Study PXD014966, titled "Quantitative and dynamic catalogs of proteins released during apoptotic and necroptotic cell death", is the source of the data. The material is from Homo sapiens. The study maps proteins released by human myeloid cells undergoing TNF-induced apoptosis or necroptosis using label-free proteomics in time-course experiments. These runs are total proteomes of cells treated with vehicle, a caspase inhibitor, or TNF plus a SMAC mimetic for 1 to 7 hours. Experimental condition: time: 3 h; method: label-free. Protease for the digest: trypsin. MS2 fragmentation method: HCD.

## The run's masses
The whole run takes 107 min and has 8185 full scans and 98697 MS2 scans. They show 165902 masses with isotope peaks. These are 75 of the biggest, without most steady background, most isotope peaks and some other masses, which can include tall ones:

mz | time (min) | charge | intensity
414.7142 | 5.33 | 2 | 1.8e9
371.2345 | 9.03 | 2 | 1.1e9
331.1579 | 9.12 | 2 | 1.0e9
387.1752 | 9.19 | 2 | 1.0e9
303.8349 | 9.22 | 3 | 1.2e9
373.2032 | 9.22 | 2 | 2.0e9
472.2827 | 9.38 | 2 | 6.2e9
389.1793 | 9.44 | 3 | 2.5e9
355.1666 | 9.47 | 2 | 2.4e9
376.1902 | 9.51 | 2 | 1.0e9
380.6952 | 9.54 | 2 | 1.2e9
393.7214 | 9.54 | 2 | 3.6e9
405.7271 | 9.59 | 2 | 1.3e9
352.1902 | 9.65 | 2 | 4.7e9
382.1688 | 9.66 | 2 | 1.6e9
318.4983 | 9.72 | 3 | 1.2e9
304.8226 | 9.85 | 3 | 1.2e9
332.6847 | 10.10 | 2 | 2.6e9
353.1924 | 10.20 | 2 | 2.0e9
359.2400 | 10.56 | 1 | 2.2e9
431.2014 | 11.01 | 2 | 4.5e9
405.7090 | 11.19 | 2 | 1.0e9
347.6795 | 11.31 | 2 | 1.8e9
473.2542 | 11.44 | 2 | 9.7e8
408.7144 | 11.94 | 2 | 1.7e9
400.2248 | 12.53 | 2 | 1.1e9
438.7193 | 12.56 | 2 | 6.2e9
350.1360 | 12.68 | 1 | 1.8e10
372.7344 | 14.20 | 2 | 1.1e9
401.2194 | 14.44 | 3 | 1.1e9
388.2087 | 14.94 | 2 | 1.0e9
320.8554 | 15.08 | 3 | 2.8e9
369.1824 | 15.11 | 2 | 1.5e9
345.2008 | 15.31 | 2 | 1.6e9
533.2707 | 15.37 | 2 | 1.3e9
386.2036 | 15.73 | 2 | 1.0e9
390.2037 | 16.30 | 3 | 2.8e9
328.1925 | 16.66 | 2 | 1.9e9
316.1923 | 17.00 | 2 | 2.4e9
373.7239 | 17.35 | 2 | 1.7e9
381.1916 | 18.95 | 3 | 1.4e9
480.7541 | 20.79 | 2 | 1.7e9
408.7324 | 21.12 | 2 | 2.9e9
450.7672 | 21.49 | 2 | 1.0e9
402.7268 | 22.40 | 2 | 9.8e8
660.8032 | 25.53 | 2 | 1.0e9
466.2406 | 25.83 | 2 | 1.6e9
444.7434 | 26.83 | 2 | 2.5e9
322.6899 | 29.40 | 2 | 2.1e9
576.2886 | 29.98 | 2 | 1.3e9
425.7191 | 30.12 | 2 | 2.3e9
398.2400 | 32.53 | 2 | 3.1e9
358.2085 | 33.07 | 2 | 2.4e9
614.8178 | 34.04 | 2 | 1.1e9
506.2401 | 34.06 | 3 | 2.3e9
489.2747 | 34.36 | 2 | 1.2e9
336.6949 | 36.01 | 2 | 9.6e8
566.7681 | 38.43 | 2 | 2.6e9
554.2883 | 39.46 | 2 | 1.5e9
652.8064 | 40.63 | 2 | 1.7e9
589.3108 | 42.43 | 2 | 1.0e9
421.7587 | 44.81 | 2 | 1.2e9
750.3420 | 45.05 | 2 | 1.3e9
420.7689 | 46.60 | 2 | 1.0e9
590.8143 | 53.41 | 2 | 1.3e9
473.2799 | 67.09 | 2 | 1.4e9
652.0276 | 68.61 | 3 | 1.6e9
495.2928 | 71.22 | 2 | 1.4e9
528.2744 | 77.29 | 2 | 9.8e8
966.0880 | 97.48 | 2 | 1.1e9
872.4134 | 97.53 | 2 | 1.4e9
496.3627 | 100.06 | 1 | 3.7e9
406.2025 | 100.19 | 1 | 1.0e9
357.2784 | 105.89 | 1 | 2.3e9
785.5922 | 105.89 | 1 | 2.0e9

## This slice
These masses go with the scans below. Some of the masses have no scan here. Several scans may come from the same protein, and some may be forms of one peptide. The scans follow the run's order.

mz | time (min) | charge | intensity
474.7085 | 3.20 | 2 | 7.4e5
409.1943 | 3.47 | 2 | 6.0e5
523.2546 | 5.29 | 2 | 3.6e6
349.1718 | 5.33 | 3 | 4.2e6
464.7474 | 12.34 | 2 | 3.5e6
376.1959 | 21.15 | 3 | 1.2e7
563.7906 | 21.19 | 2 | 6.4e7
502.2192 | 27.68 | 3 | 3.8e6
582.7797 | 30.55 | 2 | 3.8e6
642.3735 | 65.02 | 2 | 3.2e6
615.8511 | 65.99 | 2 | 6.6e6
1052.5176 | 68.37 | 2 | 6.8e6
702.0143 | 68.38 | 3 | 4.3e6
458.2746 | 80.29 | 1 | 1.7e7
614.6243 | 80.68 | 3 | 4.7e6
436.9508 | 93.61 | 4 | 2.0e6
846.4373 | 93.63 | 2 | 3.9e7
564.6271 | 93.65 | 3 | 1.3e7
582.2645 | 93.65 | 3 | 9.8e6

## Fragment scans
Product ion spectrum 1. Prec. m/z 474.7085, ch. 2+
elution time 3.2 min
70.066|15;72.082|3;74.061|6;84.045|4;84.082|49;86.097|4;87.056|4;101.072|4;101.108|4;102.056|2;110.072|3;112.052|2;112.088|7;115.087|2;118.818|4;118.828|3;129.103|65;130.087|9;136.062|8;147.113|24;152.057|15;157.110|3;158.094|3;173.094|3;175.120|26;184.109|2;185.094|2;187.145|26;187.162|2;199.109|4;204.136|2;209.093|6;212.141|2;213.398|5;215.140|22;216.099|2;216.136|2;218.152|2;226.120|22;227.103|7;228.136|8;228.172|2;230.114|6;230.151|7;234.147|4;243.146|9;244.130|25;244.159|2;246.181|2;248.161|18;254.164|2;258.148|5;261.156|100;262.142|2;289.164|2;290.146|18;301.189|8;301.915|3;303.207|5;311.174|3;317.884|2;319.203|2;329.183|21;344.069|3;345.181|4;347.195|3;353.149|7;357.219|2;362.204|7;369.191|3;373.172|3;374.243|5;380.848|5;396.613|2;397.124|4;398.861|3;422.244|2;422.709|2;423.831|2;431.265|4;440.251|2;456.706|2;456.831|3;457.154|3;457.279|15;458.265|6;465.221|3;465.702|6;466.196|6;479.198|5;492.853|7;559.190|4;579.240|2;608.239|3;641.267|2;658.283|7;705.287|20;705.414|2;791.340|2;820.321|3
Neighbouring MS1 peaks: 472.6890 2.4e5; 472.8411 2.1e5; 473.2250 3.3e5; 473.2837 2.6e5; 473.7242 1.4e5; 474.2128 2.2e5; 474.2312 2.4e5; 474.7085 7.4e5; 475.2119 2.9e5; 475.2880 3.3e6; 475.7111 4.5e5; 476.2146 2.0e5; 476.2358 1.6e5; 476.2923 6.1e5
Ions assigned: imm P at 70.066, imm E-H2O at 84.045, imm K-NH3 at 84.082, a1 at 101.108, imm E at 102.056, y1-H2O at 129.103, y1-NH3 at 130.087, y1 at 147.113, a2 at 216.136, b2-H2O at 226.120, b2-NH3 at 227.103, b2 at 244.130, y2 at 262.142, y6^2 at 353.149, prec-H2O^2 at 465.702, prec-NH3^2 at 466.196, y4 at 479.198, y5 at 608.239, y6 at 705.287, y7 at 820.321
Putative peptide: KDPEGC[Carbamidomethyl]DK (firm)
Source protein: Nuclear factor NF-kappa-B p105 subunit (NFKB1, P19838)

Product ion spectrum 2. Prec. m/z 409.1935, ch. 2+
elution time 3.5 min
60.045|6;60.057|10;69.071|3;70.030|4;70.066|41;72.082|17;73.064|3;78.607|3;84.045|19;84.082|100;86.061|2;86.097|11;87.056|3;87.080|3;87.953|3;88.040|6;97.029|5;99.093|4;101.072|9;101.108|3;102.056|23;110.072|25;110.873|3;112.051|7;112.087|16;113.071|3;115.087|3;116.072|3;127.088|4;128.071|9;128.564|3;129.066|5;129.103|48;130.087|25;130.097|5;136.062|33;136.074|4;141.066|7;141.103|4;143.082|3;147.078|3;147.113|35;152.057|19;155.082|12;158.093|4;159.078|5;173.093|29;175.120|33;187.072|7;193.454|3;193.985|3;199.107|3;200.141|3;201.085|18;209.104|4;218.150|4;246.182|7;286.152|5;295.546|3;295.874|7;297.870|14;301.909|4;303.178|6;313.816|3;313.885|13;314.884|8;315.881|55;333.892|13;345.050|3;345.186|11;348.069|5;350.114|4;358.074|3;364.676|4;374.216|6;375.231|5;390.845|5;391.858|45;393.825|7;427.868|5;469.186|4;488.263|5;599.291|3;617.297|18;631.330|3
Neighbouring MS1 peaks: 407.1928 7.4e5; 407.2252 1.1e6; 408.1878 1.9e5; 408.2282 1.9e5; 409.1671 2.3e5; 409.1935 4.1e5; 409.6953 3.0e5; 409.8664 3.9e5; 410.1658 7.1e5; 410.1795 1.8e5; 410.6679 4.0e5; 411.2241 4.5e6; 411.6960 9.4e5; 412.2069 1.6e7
Ions assigned: imm E-H2O at 84.045, imm N at 87.056, imm Q at 101.072, imm E at 102.056, imm R-NH3 at 112.087, y1-NH3 at 158.093, a2 at 173.093, y1 at 175.120, b2 at 201.085, y2-NH3 at 286.152, y2 at 303.178, y6-H2O^2 at 364.676, y3 at 374.216, y4 at 488.263, y5-H2O at 599.291, y5 at 617.297
Putative peptide: AEENAQR (good)
Source protein: Protein-lysine N-trimethyltransferase SMYD5 (SMYD5, Q6GMV2)

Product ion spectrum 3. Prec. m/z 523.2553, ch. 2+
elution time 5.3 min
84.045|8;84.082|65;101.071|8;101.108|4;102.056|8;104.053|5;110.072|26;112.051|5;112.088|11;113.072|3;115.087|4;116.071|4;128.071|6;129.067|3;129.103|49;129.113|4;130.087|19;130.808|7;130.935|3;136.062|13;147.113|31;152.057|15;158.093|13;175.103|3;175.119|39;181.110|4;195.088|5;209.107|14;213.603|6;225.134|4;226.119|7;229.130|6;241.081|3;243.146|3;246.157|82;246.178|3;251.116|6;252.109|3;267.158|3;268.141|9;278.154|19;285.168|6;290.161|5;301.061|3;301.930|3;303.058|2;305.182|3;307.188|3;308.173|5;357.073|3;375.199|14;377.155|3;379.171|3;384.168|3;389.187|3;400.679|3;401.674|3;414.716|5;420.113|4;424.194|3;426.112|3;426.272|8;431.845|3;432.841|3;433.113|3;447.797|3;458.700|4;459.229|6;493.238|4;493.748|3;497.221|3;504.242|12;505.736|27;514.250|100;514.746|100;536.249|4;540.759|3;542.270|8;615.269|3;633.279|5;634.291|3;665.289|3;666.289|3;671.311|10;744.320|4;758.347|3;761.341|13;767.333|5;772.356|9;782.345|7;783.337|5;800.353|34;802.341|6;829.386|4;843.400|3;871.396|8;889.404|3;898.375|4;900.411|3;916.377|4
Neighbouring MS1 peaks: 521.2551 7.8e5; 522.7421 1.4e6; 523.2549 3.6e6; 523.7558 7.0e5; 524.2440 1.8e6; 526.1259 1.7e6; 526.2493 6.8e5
Ions assigned: imm E-H2O at 84.045, a1 at 101.071, imm E at 102.056, imm R-NH3 at 112.088, imm R at 129.113, y1-NH3 at 158.093, y1 at 175.119, y2-NH3 at 229.130, y2 at 246.157, b2-H2O at 267.158, b2-NH3 at 268.141, b2 at 285.168, y3 at 375.199, b6^2 at 400.679, y7^2 at 459.229, y4 at 504.242, prec-H2O^2 at 514.250, prec-NH3^2 at 514.746, b4 at 542.270, y5-H2O at 615.269, y5 at 633.279, b5 at 671.311, y6-NH3 at 744.320, y6 at 761.341, a6 at 772.356, b6-H2O at 782.345, b6-NH3 at 783.337, b6 at 800.353, a7 at 843.400, b7 at 871.396, y7-NH3 at 900.411
Putative peptide: QRQEEEAR (firm)
Source protein: 26S proteasome non-ATPase regulatory subunit 4 (PSMD4, P55036) (or a close relative)

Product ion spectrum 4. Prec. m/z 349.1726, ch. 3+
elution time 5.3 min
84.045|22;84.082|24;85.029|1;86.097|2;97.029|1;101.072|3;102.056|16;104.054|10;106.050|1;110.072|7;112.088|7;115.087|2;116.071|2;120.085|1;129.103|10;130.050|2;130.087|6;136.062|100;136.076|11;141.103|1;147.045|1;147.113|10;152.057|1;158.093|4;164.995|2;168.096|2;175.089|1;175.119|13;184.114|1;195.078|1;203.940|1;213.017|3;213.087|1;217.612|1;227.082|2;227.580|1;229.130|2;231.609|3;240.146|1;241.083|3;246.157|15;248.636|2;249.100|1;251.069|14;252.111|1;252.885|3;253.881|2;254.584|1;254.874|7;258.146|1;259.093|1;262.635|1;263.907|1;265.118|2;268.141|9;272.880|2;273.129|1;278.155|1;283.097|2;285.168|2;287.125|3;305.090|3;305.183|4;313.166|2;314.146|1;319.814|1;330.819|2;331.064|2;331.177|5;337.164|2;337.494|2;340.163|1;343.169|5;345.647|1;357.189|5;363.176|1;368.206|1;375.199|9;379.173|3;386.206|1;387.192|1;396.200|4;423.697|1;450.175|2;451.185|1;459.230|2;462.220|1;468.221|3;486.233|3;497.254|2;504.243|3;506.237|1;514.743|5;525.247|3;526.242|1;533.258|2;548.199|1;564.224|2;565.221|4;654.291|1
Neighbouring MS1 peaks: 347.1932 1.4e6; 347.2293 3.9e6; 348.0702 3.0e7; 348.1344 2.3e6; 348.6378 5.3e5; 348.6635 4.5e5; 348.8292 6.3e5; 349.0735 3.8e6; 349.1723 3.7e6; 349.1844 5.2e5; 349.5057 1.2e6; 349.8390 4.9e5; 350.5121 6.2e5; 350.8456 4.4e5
Same neutral mass as scan 3, at another charge and at about the same time. Recurring here: scan 3's b2, y1, y2, y3, y4 and y7^2.
Ions assigned: imm E-H2O at 84.045, a1 at 101.072, imm E at 102.056, imm R-NH3 at 112.088, y1-NH3 at 158.093, y1 at 175.119, y2-NH3 at 229.130, y2 at 246.157, b4-H2O^2 at 262.635, b2-NH3 at 268.141, b2 at 285.168, prec-H2O^3 at 343.169, y3-H2O at 357.189, y3 at 375.199, b3-NH3 at 396.200, y7^2 at 459.230, y4-H2O at 486.233, y4 at 504.243, b4-NH3 at 525.247, b5-NH3 at 654.291
Putative peptide: QRQEEEAR (firm)
Source protein: 26S proteasome non-ATPase regulatory subunit 4 (PSMD4, P55036) (or a close relative)

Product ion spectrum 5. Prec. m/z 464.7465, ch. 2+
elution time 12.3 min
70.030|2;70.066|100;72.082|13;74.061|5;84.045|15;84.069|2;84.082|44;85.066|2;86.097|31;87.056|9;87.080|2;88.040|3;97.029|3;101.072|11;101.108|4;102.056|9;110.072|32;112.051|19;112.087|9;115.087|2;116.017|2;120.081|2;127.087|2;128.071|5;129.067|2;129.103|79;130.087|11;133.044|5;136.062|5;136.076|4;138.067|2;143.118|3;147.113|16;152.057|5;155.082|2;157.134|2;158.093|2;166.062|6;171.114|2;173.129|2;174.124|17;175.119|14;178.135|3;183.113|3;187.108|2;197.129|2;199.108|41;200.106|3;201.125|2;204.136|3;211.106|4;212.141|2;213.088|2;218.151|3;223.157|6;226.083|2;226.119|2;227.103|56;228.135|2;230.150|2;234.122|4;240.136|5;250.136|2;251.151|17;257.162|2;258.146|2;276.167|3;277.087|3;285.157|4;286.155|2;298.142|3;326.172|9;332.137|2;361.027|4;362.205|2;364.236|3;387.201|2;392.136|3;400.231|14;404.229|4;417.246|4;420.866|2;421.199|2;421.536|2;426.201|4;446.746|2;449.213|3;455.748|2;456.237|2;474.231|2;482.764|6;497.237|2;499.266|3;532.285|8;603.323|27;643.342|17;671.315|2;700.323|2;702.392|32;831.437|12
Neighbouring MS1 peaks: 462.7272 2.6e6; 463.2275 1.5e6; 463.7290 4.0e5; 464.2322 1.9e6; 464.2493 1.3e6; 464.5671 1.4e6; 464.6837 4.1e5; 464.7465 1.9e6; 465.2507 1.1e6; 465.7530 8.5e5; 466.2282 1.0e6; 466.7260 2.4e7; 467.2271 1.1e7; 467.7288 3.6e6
Ions assigned: imm P at 70.066, imm V at 72.082, imm T at 74.061, imm E-H2O at 84.045, imm Q at 101.072, imm E at 102.056, imm R-NH3 at 112.087, y1-NH3 at 158.093, y1 at 175.119, a2 at 199.108, b2 at 227.103, y2 at 276.167, b3 at 326.172, y3-NH3 at 387.201, y3 at 404.229, prec-NH3^2 at 456.237, y4 at 532.285, y5 at 603.323, y6 at 702.392, y7 at 831.437
Putative peptide: PEVAQQTR (firm)
Source protein: Coatomer subunit alpha (COPA, P53621)

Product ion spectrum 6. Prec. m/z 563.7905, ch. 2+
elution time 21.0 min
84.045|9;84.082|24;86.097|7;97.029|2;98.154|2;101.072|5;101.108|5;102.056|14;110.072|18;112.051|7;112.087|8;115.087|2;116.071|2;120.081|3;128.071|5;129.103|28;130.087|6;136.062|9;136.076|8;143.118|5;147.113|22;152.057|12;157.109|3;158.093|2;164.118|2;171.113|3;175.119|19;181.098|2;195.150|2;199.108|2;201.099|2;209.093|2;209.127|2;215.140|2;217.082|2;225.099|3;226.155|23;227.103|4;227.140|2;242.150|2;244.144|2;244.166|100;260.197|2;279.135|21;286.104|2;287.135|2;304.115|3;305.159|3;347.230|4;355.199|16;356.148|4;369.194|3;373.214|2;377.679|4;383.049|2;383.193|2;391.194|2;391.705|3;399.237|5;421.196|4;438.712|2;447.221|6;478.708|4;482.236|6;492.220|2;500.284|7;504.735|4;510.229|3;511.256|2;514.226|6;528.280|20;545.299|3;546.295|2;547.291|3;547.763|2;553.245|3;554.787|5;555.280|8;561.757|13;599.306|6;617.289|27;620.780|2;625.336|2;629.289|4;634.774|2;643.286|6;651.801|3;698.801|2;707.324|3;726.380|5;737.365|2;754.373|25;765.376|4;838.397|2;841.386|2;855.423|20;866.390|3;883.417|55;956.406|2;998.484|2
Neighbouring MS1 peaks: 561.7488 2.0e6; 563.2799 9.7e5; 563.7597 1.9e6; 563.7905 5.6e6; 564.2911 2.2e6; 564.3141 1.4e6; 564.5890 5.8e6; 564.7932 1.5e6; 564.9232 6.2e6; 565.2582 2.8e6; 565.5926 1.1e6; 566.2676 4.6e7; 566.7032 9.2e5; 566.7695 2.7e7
Ions assigned: imm E-H2O at 84.045, imm K-NH3 at 84.082, imm L/I at 86.097, imm K at 101.108, imm E at 102.056, imm R-NH3 at 112.087, y1-H2O at 129.103, y1-NH3 at 130.087, y1 at 147.113, y2-H2O at 226.155, y2-NH3 at 227.140, y2 at 244.166, y3-H2O at 355.199, internal EEP at 356.148, y3 at 373.214, b3 at 399.237, a4 at 500.284, b4-NH3 at 511.256, b4 at 528.280, prec-H2O^2 at 554.787, prec-NH3^2 at 555.280, y5 at 599.306, b5 at 625.336, a6 at 726.380, b6 at 754.373, a7 at 855.423, b7-NH3 at 866.390, b7 at 883.417
Putative peptide: RLEEPEEPK (firm)
Source protein: Eukaryotic translation initiation factor 3 subunit J (EIF3J, O75822)

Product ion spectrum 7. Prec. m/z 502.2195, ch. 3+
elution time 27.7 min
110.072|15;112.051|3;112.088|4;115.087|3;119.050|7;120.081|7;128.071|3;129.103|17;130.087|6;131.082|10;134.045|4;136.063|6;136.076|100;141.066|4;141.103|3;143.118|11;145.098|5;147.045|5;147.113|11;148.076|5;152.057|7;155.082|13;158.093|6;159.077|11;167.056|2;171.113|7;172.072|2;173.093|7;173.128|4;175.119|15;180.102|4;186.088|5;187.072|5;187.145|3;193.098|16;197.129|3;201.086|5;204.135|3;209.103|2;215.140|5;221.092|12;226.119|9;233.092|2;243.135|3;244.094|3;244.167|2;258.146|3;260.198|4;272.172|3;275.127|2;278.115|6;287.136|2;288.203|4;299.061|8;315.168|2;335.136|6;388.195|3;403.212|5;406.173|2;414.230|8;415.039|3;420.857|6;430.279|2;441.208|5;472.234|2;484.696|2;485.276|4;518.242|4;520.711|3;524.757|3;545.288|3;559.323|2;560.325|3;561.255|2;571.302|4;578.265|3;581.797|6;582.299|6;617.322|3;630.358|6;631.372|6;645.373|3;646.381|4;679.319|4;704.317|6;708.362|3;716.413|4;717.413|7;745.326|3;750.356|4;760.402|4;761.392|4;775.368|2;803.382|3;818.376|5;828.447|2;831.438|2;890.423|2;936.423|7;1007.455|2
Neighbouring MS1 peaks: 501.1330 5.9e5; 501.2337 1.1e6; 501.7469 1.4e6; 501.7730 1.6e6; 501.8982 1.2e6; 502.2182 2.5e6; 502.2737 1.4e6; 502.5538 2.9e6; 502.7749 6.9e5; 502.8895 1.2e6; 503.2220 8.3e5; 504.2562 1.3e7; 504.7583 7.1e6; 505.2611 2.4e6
Ions assigned: imm H at 110.072, y1 at 134.045, imm Y at 136.076, a2 at 193.098, b2 at 221.092, internal GYN at 335.136, internal GYNA at 406.173, y4 at 441.208, y11^2 at 561.255, y5 at 578.265, y6 at 679.319, y7 at 750.356, y9 at 936.423, y10 at 1007.455
Putative peptide: YGYNAGEATHHAVD (good)
Source protein: Spartin (SPART, Q8N0X7)

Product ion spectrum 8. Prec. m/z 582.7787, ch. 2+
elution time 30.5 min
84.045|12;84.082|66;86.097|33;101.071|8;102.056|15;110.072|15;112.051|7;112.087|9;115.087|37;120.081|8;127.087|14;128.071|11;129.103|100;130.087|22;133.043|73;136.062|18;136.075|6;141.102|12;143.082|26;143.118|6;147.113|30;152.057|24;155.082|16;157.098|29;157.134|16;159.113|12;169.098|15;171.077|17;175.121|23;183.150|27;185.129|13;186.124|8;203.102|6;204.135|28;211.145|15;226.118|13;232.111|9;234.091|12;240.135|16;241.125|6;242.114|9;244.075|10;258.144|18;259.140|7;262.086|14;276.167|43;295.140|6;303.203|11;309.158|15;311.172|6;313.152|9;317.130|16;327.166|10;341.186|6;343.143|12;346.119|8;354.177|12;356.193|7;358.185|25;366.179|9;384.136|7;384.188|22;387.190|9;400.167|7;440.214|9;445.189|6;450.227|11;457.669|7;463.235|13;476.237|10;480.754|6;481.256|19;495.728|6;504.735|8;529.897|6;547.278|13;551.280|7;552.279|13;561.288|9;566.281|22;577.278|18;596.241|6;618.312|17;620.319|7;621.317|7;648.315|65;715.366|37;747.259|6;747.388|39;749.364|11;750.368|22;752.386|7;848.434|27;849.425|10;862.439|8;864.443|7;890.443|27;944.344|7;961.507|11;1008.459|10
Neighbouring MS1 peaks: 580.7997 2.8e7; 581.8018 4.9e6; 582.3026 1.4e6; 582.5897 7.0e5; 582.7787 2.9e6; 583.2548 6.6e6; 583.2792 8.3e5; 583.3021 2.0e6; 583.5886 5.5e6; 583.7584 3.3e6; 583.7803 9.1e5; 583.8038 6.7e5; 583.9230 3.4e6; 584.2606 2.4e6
Ions assigned: imm K-NH3 at 84.082, a2 at 129.103, y1-NH3 at 130.087, imm C(cam) at 133.043, y1 at 147.113, b2 at 157.098, y2-H2O at 186.124, y2 at 204.135, y3 at 303.203, b3 at 317.130, internal ANC[Carbamidomethyl] at 346.119, b4-H2O at 400.167, internal VANC[Carbamidomethyl] at 445.189, y4 at 463.235, y9-H2O^2 at 495.728, y9^2 at 504.735, y5 at 577.278, y6 at 648.315, y7 at 747.388, y8 at 848.434, y9 at 1008.459
Putative peptide: GVC[Carbamidomethyl]TVANC[Carbamidomethyl]VGK (firm)
Source protein: Spartin (SPART, Q8N0X7)

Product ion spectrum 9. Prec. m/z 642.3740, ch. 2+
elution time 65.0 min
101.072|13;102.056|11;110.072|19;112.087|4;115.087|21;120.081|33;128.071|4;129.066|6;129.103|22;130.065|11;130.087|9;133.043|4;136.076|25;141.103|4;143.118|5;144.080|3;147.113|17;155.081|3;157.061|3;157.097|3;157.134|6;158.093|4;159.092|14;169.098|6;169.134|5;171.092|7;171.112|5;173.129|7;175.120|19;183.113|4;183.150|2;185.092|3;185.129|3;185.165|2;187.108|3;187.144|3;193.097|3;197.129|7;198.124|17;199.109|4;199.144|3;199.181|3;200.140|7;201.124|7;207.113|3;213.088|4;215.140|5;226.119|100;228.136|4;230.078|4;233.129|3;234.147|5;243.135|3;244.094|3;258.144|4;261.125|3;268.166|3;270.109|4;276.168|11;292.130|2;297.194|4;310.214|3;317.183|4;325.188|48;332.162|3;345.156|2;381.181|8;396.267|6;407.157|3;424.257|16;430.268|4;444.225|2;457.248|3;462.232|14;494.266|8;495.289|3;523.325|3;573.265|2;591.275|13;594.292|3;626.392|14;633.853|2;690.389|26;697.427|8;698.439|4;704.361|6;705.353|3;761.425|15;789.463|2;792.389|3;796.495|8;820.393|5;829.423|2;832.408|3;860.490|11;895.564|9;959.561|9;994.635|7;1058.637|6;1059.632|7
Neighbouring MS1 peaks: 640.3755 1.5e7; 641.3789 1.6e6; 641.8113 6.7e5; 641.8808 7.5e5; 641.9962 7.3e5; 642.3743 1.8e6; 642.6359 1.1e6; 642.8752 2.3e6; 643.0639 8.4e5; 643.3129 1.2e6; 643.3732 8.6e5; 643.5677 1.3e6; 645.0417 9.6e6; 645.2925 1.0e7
Ions assigned: no assignments
Putative peptide: unknown

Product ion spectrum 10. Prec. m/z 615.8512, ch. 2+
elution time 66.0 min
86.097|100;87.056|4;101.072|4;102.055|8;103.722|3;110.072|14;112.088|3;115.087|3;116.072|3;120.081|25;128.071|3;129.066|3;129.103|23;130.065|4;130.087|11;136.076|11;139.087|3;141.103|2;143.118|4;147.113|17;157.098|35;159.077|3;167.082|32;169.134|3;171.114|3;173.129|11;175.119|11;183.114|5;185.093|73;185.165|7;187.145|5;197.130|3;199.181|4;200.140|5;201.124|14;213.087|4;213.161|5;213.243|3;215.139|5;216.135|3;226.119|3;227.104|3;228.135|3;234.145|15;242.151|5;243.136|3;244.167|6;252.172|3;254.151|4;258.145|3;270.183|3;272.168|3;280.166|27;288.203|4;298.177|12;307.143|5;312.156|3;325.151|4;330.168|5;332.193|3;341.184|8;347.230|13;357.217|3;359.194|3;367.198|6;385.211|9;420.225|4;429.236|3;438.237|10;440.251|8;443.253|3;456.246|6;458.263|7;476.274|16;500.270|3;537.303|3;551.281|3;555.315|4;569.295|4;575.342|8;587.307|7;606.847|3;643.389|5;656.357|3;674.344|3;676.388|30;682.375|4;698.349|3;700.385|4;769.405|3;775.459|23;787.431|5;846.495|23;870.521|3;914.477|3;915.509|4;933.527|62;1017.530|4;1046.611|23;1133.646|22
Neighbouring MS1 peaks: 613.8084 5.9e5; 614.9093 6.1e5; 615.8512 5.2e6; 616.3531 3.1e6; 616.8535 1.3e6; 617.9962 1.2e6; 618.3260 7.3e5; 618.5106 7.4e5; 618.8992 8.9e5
Ions assigned: imm L/I at 86.097, imm E at 102.055, y1-H2O at 129.103, y1-NH3 at 130.087, internal AV-CO at 143.118, y1 at 147.113, a2 at 157.098, internal SA at 159.077, b2-H2O at 167.082, internal AV at 171.114, internal SI-CO at 173.129, internal SI-H2O at 183.114, b2 at 185.093, internal SI at 201.124, internal EL-CO at 215.139, y2-H2O at 216.135, y2 at 234.145, internal EL at 243.136, internal SAV at 258.145, a3 at 270.183, b3-H2O at 280.166, b3 at 298.177, internal TVE-H2O at 312.156, internal TVE at 330.168, y3 at 347.230, a4 at 357.217, internal SISA at 359.194, b4-H2O at 367.198, b4 at 385.211, internal VTVE at 429.236, b5-H2O at 438.237, internal TVEL at 443.253, b5 at 456.246, y4-H2O at 458.263, y4 at 476.274, b6-H2O at 537.303, b6 at 555.315, y5 at 575.342, prec-H2O^2 at 606.847, b7 at 656.357, y6 at 676.388, y7 at 775.459, y8 at 846.495, y9-H2O at 915.509, y9 at 933.527, y10 at 1046.611, y11 at 1133.646
Putative peptide: PSISAVTVELSK (firm)
Source protein: COMM domain-containing protein 9 (COMMD9, Q9P000)

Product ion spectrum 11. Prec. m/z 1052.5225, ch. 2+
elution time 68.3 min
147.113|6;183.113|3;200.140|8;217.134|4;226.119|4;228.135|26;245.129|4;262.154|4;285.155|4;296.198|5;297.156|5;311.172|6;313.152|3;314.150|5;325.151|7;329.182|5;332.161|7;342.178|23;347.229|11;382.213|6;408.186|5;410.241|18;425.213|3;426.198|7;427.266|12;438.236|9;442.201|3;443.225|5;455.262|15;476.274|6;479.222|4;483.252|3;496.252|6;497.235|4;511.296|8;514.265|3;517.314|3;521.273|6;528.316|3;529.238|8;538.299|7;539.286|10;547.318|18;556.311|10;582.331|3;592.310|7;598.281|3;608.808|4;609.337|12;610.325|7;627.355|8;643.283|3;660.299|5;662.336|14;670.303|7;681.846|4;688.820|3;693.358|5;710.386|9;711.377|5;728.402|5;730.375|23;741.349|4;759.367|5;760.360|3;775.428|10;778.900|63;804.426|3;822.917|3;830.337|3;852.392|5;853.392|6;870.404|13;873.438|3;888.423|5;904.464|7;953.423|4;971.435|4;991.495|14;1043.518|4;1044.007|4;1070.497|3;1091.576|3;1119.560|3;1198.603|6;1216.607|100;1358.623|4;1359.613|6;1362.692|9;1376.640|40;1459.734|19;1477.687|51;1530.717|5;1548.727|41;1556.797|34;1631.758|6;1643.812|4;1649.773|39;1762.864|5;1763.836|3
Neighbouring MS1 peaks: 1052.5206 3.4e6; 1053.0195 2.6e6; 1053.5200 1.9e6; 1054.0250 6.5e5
Ions assigned: y1 at 147.113, a3 at 200.140, internal PQ at 226.119, b3 at 228.135, internal GIN at 285.155, internal NLT-H2O at 311.172, internal PQS at 313.152, b4-NH3 at 325.151, internal NLT at 329.182, b4 at 342.178, y3 at 347.229, a5 at 427.266, b5-NH3 at 438.236, b5 at 455.262, y4 at 476.274, a6 at 528.316, b6-H2O at 538.299, b6-NH3 at 539.286, b6 at 556.311, y11^2 at 608.808, b7-H2O at 609.337, b7-NH3 at 610.325, y6 at 662.336, internal PQSELD at 670.303, y12^2 at 688.820, b8-H2O at 710.386, b8 at 728.402, y7 at 775.428, b9 at 888.423, y8 at 904.464, y9 at 991.495, prec-H2O^2 at 1043.518, prec-NH3^2 at 1044.007, y10 at 1119.560, y11-H2O at 1198.603, y11 at 1216.607, y12-H2O at 1358.623, y12-NH3 at 1359.613, y12 at 1376.640, y13 at 1477.687, y14-H2O at 1530.717, y14 at 1548.727, y15-H2O at 1631.758, y15 at 1649.773, y16 at 1762.864
Putative peptide: GGINLTATC[Carbamidomethyl]PQSELDAETVK (good)
Source protein: Developmentally-regulated GTP-binding protein 1 (DRG1, Q9Y295)

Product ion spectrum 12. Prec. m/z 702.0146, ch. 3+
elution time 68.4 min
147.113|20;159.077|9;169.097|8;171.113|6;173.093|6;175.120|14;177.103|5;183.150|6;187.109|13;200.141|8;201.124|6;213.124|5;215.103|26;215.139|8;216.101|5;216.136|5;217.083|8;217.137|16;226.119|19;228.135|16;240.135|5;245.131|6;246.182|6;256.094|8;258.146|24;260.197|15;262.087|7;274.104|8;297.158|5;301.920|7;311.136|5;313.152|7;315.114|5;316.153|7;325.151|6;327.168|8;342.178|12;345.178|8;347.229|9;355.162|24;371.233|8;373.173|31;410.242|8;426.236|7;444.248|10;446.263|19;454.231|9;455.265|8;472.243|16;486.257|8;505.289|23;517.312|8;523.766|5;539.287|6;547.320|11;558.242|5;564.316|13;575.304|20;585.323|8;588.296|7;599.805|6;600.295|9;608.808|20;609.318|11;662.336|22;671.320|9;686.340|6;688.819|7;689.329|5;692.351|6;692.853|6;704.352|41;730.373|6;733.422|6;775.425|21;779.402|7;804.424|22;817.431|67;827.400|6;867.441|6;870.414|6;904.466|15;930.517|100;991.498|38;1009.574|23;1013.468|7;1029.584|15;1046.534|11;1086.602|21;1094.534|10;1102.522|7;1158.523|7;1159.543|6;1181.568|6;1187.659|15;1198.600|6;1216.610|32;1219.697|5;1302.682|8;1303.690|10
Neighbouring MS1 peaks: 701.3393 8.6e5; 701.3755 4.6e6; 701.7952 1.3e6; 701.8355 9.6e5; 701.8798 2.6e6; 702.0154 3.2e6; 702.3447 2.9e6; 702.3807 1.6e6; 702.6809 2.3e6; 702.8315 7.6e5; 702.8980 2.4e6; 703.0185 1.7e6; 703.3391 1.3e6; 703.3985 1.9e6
The same neutral mass as scan 11, at another charge and at about the same time. Recurring here: scan 11's y3, y6, y7, y8, y9, y11, y11^2 and y12^2.
Ions assigned: y1 at 147.113, a3 at 200.141, b3 at 228.135, y2 at 246.182, internal PQS at 313.152, b4-NH3 at 325.151, b4 at 342.178, y3 at 347.229, b5 at 455.265, b6-NH3 at 539.287, y11-H2O^2 at 599.805, y11-NH3^2 at 600.295, y11^2 at 608.808, y6 at 662.336, y12^2 at 688.819, y7 at 775.425, b9-H2O at 870.414, y8 at 904.466, y9 at 991.498, y10-NH3 at 1102.522, y11-H2O at 1198.600, y11 at 1216.610
Putative peptide: GGINLTATC[Carbamidomethyl]PQSELDAETVK (firm)
Source protein: Developmentally-regulated GTP-binding protein 1 (DRG1, Q9Y295)
Likely co-fragmented peptide: VDTGVILEEGELK (2+), giving b2 at 215.103, y2 at 260.197, b3 at 316.153, b4 at 373.173, y4 at 446.263, b5 at 472.243, y5 at 575.304, b6 at 585.323, y6 at 704.352, y7 at 817.431, y8 at 930.517, y9 at 1029.584, y10 at 1086.602, y11 at 1187.659, y12 at 1302.682

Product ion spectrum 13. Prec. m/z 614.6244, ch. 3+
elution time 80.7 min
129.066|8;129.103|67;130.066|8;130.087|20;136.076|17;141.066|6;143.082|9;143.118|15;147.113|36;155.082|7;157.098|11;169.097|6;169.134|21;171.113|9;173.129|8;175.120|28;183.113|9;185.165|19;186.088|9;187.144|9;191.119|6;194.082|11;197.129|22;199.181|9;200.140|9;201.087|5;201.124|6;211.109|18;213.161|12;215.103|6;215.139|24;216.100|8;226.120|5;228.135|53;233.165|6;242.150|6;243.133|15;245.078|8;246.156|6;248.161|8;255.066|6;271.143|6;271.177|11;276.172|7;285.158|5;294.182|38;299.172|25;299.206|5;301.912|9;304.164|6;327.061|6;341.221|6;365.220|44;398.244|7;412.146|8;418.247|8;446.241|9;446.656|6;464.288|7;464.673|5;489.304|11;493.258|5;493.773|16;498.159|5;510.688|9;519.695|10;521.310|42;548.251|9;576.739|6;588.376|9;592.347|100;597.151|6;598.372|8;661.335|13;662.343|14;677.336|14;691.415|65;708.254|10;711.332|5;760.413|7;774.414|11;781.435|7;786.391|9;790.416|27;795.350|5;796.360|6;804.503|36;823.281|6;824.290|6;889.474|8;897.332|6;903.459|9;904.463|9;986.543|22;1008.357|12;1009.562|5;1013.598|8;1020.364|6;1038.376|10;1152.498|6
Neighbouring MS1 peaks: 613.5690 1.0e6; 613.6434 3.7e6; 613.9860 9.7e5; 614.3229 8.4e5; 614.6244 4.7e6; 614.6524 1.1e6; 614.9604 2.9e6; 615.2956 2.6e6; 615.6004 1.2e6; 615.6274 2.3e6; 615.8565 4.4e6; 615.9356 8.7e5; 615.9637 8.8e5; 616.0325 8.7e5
Ions assigned: y1-H2O at 129.103, y1-NH3 at 130.087, y1 at 147.113, y3^2 at 183.113, internal GGA at 186.088, a2 at 200.140, b2-NH3 at 211.109, b2 at 228.135, internal GAL at 242.150, y2-H2O at 276.172, b3 at 285.158, y2 at 294.182, internal GGAL at 299.172, internal QLV at 341.221, y3 at 365.220, y4 at 464.288, y5 at 521.310, y6 at 592.347, y7 at 691.415, b7 at 708.254, y8 at 804.503, b8 at 823.281, b10-H2O at 1020.364, b10 at 1038.376
Putative peptide: VQGGALEDSQLVAGVAFK, carrying an iron(III) ion in place of three protons (+52.911 Da) at an undetermined site (good)
Source protein: T-complex protein 1 subunit eta (CCT7, Q99832)

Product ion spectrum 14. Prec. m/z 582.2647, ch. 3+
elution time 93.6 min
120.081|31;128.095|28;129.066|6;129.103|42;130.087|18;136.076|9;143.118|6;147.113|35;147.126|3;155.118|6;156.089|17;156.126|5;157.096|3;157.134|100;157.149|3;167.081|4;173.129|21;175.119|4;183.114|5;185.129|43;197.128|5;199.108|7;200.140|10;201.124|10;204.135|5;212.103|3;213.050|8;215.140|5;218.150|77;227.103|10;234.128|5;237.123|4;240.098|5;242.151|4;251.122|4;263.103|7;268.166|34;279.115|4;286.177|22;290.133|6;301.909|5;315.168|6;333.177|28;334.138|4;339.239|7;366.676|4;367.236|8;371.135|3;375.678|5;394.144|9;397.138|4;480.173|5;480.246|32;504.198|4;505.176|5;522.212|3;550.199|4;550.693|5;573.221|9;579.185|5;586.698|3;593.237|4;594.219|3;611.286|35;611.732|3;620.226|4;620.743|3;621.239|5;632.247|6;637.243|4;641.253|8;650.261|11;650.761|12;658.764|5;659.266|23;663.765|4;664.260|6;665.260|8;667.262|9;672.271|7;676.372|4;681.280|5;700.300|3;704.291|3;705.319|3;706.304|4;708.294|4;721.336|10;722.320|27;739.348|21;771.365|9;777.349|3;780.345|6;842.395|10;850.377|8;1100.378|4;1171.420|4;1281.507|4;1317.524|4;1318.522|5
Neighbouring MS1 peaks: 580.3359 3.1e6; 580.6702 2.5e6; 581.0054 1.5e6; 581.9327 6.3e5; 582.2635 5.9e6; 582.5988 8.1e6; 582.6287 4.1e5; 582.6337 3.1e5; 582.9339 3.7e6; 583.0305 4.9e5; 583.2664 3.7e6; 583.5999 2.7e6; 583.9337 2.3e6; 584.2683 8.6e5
Ions assigned: imm F at 120.081, y1-H2O at 129.103, y1-NH3 at 130.087, y1 at 147.113, a2 at 157.134, b2 at 185.129, internal VP at 197.128, y2-H2O at 200.140, y2-NH3 at 201.124, internal LT at 215.140, y2 at 218.150, internal MF-CO at 251.122, internal FD at 263.103, b3-H2O at 268.166, internal MF at 279.115, b3 at 286.177, y3-H2O at 315.168, y3 at 333.177, internal FDA at 334.138, b4-H2O at 367.236, internal MFD at 394.144, y4 at 480.246, y5 at 611.286, y10^2 at 632.247, y6-H2O at 721.336, y6-NH3 at 722.320, y6 at 739.348, y7-NH3 at 850.377
Putative peptide: ALTVPELTQQMFDAK with an iron(III) ion in place of three protons (+52.911 Da) (unlocalised) (good)
Source protein: Tubulin beta-4B chain (TUBB4B, P68371) (or a close relative)

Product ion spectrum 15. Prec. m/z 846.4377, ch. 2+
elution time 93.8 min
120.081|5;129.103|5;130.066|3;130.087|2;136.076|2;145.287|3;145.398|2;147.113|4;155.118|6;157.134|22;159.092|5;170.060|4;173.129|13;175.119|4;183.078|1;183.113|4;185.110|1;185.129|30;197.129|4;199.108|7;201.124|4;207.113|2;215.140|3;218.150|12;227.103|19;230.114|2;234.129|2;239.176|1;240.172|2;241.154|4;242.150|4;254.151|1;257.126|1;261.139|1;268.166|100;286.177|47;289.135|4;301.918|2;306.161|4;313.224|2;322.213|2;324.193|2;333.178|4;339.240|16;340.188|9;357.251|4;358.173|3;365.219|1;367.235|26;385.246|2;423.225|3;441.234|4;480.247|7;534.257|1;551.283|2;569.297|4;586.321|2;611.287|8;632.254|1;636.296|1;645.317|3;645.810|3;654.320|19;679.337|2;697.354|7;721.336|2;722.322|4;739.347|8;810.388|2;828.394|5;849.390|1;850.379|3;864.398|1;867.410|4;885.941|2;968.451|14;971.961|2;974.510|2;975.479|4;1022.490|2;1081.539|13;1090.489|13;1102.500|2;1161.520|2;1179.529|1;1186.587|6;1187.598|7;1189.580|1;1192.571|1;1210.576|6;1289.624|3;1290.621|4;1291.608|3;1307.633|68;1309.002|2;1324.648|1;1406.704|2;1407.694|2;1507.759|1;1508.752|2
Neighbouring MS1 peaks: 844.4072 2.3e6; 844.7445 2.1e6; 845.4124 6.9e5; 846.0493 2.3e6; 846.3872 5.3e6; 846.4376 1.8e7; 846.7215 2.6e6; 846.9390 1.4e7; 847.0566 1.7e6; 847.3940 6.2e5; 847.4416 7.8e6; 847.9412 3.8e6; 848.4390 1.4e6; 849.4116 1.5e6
Relative to scan 14, this peptide measures about 52.91 Da lighter. Recurring here: scan 14's b2, b3, y1, y2, y3, y4, y5 and y6.
Ions assigned: imm F at 120.081, y1-H2O at 129.103, y1-NH3 at 130.087, y1 at 147.113, a2 at 157.134, b2 at 185.129, internal VP at 197.129, internal PE-CO at 199.108, y2-NH3 at 201.124, internal LT at 215.140, y2 at 218.150, internal PE at 227.103, internal TQ at 230.114, internal QQ at 257.126, b3-H2O at 268.166, b3 at 286.177, y3 at 333.178, internal PEL at 340.188, a4 at 357.251, internal TQQ at 358.173, b4-H2O at 367.235, b4 at 385.246, internal PELT at 441.234, y4 at 480.247, internal PELTQ at 569.297, y5 at 611.287, y11-H2O^2 at 645.317, y11-NH3^2 at 645.810, y11^2 at 654.320, internal PELTQQ at 697.354, y6-H2O at 721.336, y6-NH3 at 722.322, y6 at 739.347, y7-H2O at 849.390, y7-NH3 at 850.379, y7 at 867.410, y8 at 968.451, y9 at 1081.539, y10-H2O at 1192.571, y10 at 1210.576, y11-H2O at 1289.624, y11-H2O iso1 at 1290.621, y11 at 1307.633, y12 at 1406.704, y13 at 1507.759, y13 iso1 at 1508.752
Putative peptide: ALTVPELTQQMFDAK (firm)
Source protein: Tubulin beta-4B chain (TUBB4B, P68371) (or a close relative)

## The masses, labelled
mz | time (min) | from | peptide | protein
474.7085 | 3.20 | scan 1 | KDPEGC[Carbamidomethyl]DK | NFKB1
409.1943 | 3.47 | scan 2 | AEENAQR | SMYD5
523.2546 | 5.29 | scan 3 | QRQEEEAR | PSMD4 (or a close relative)
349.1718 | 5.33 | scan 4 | QRQEEEAR | PSMD4 (or a close relative)
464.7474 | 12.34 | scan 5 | PEVAQQTR | COPA
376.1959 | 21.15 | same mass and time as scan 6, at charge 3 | RLEEPEEPK | EIF3J
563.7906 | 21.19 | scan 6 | RLEEPEEPK | EIF3J
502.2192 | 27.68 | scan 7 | YGYNAGEATHHAVD | SPART
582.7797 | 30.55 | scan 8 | GVC[Carbamidomethyl]TVANC[Carbamidomethyl]VGK | SPART
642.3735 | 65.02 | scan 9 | no label | -
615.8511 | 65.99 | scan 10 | PSISAVTVELSK | COMMD9
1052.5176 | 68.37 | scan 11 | GGINLTATC[Carbamidomethyl]PQSELDAETVK | DRG1
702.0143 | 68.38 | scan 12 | GGINLTATC[Carbamidomethyl]PQSELDAETVK | DRG1
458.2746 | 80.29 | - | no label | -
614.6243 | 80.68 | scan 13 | VQGGALEDSQLVAGVAFK and an iron(III) ion in place of three protons (+52.911 Da), position not fixed by the fragments | CCT7
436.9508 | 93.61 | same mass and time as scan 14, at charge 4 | ALTVPELTQQMFDAK + an iron(III) ion in place of three protons (+52.911 Da) (site open) | TUBB4B (or a close relative)
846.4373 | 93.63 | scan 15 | ALTVPELTQQMFDAK | TUBB4B (or a close relative)
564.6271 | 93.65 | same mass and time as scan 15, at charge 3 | ALTVPELTQQMFDAK | TUBB4B (or a close relative)
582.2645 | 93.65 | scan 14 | ALTVPELTQQMFDAK plus an iron(III) ion in place of three protons (+52.911 Da), site not determined | TUBB4B (or a close relative)

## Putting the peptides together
- Scans 7 and 8: 2 peptides of Spartin (SPART, Q8N0X7). These scans cover residues 497-507 and 579-592 of its 666 residues.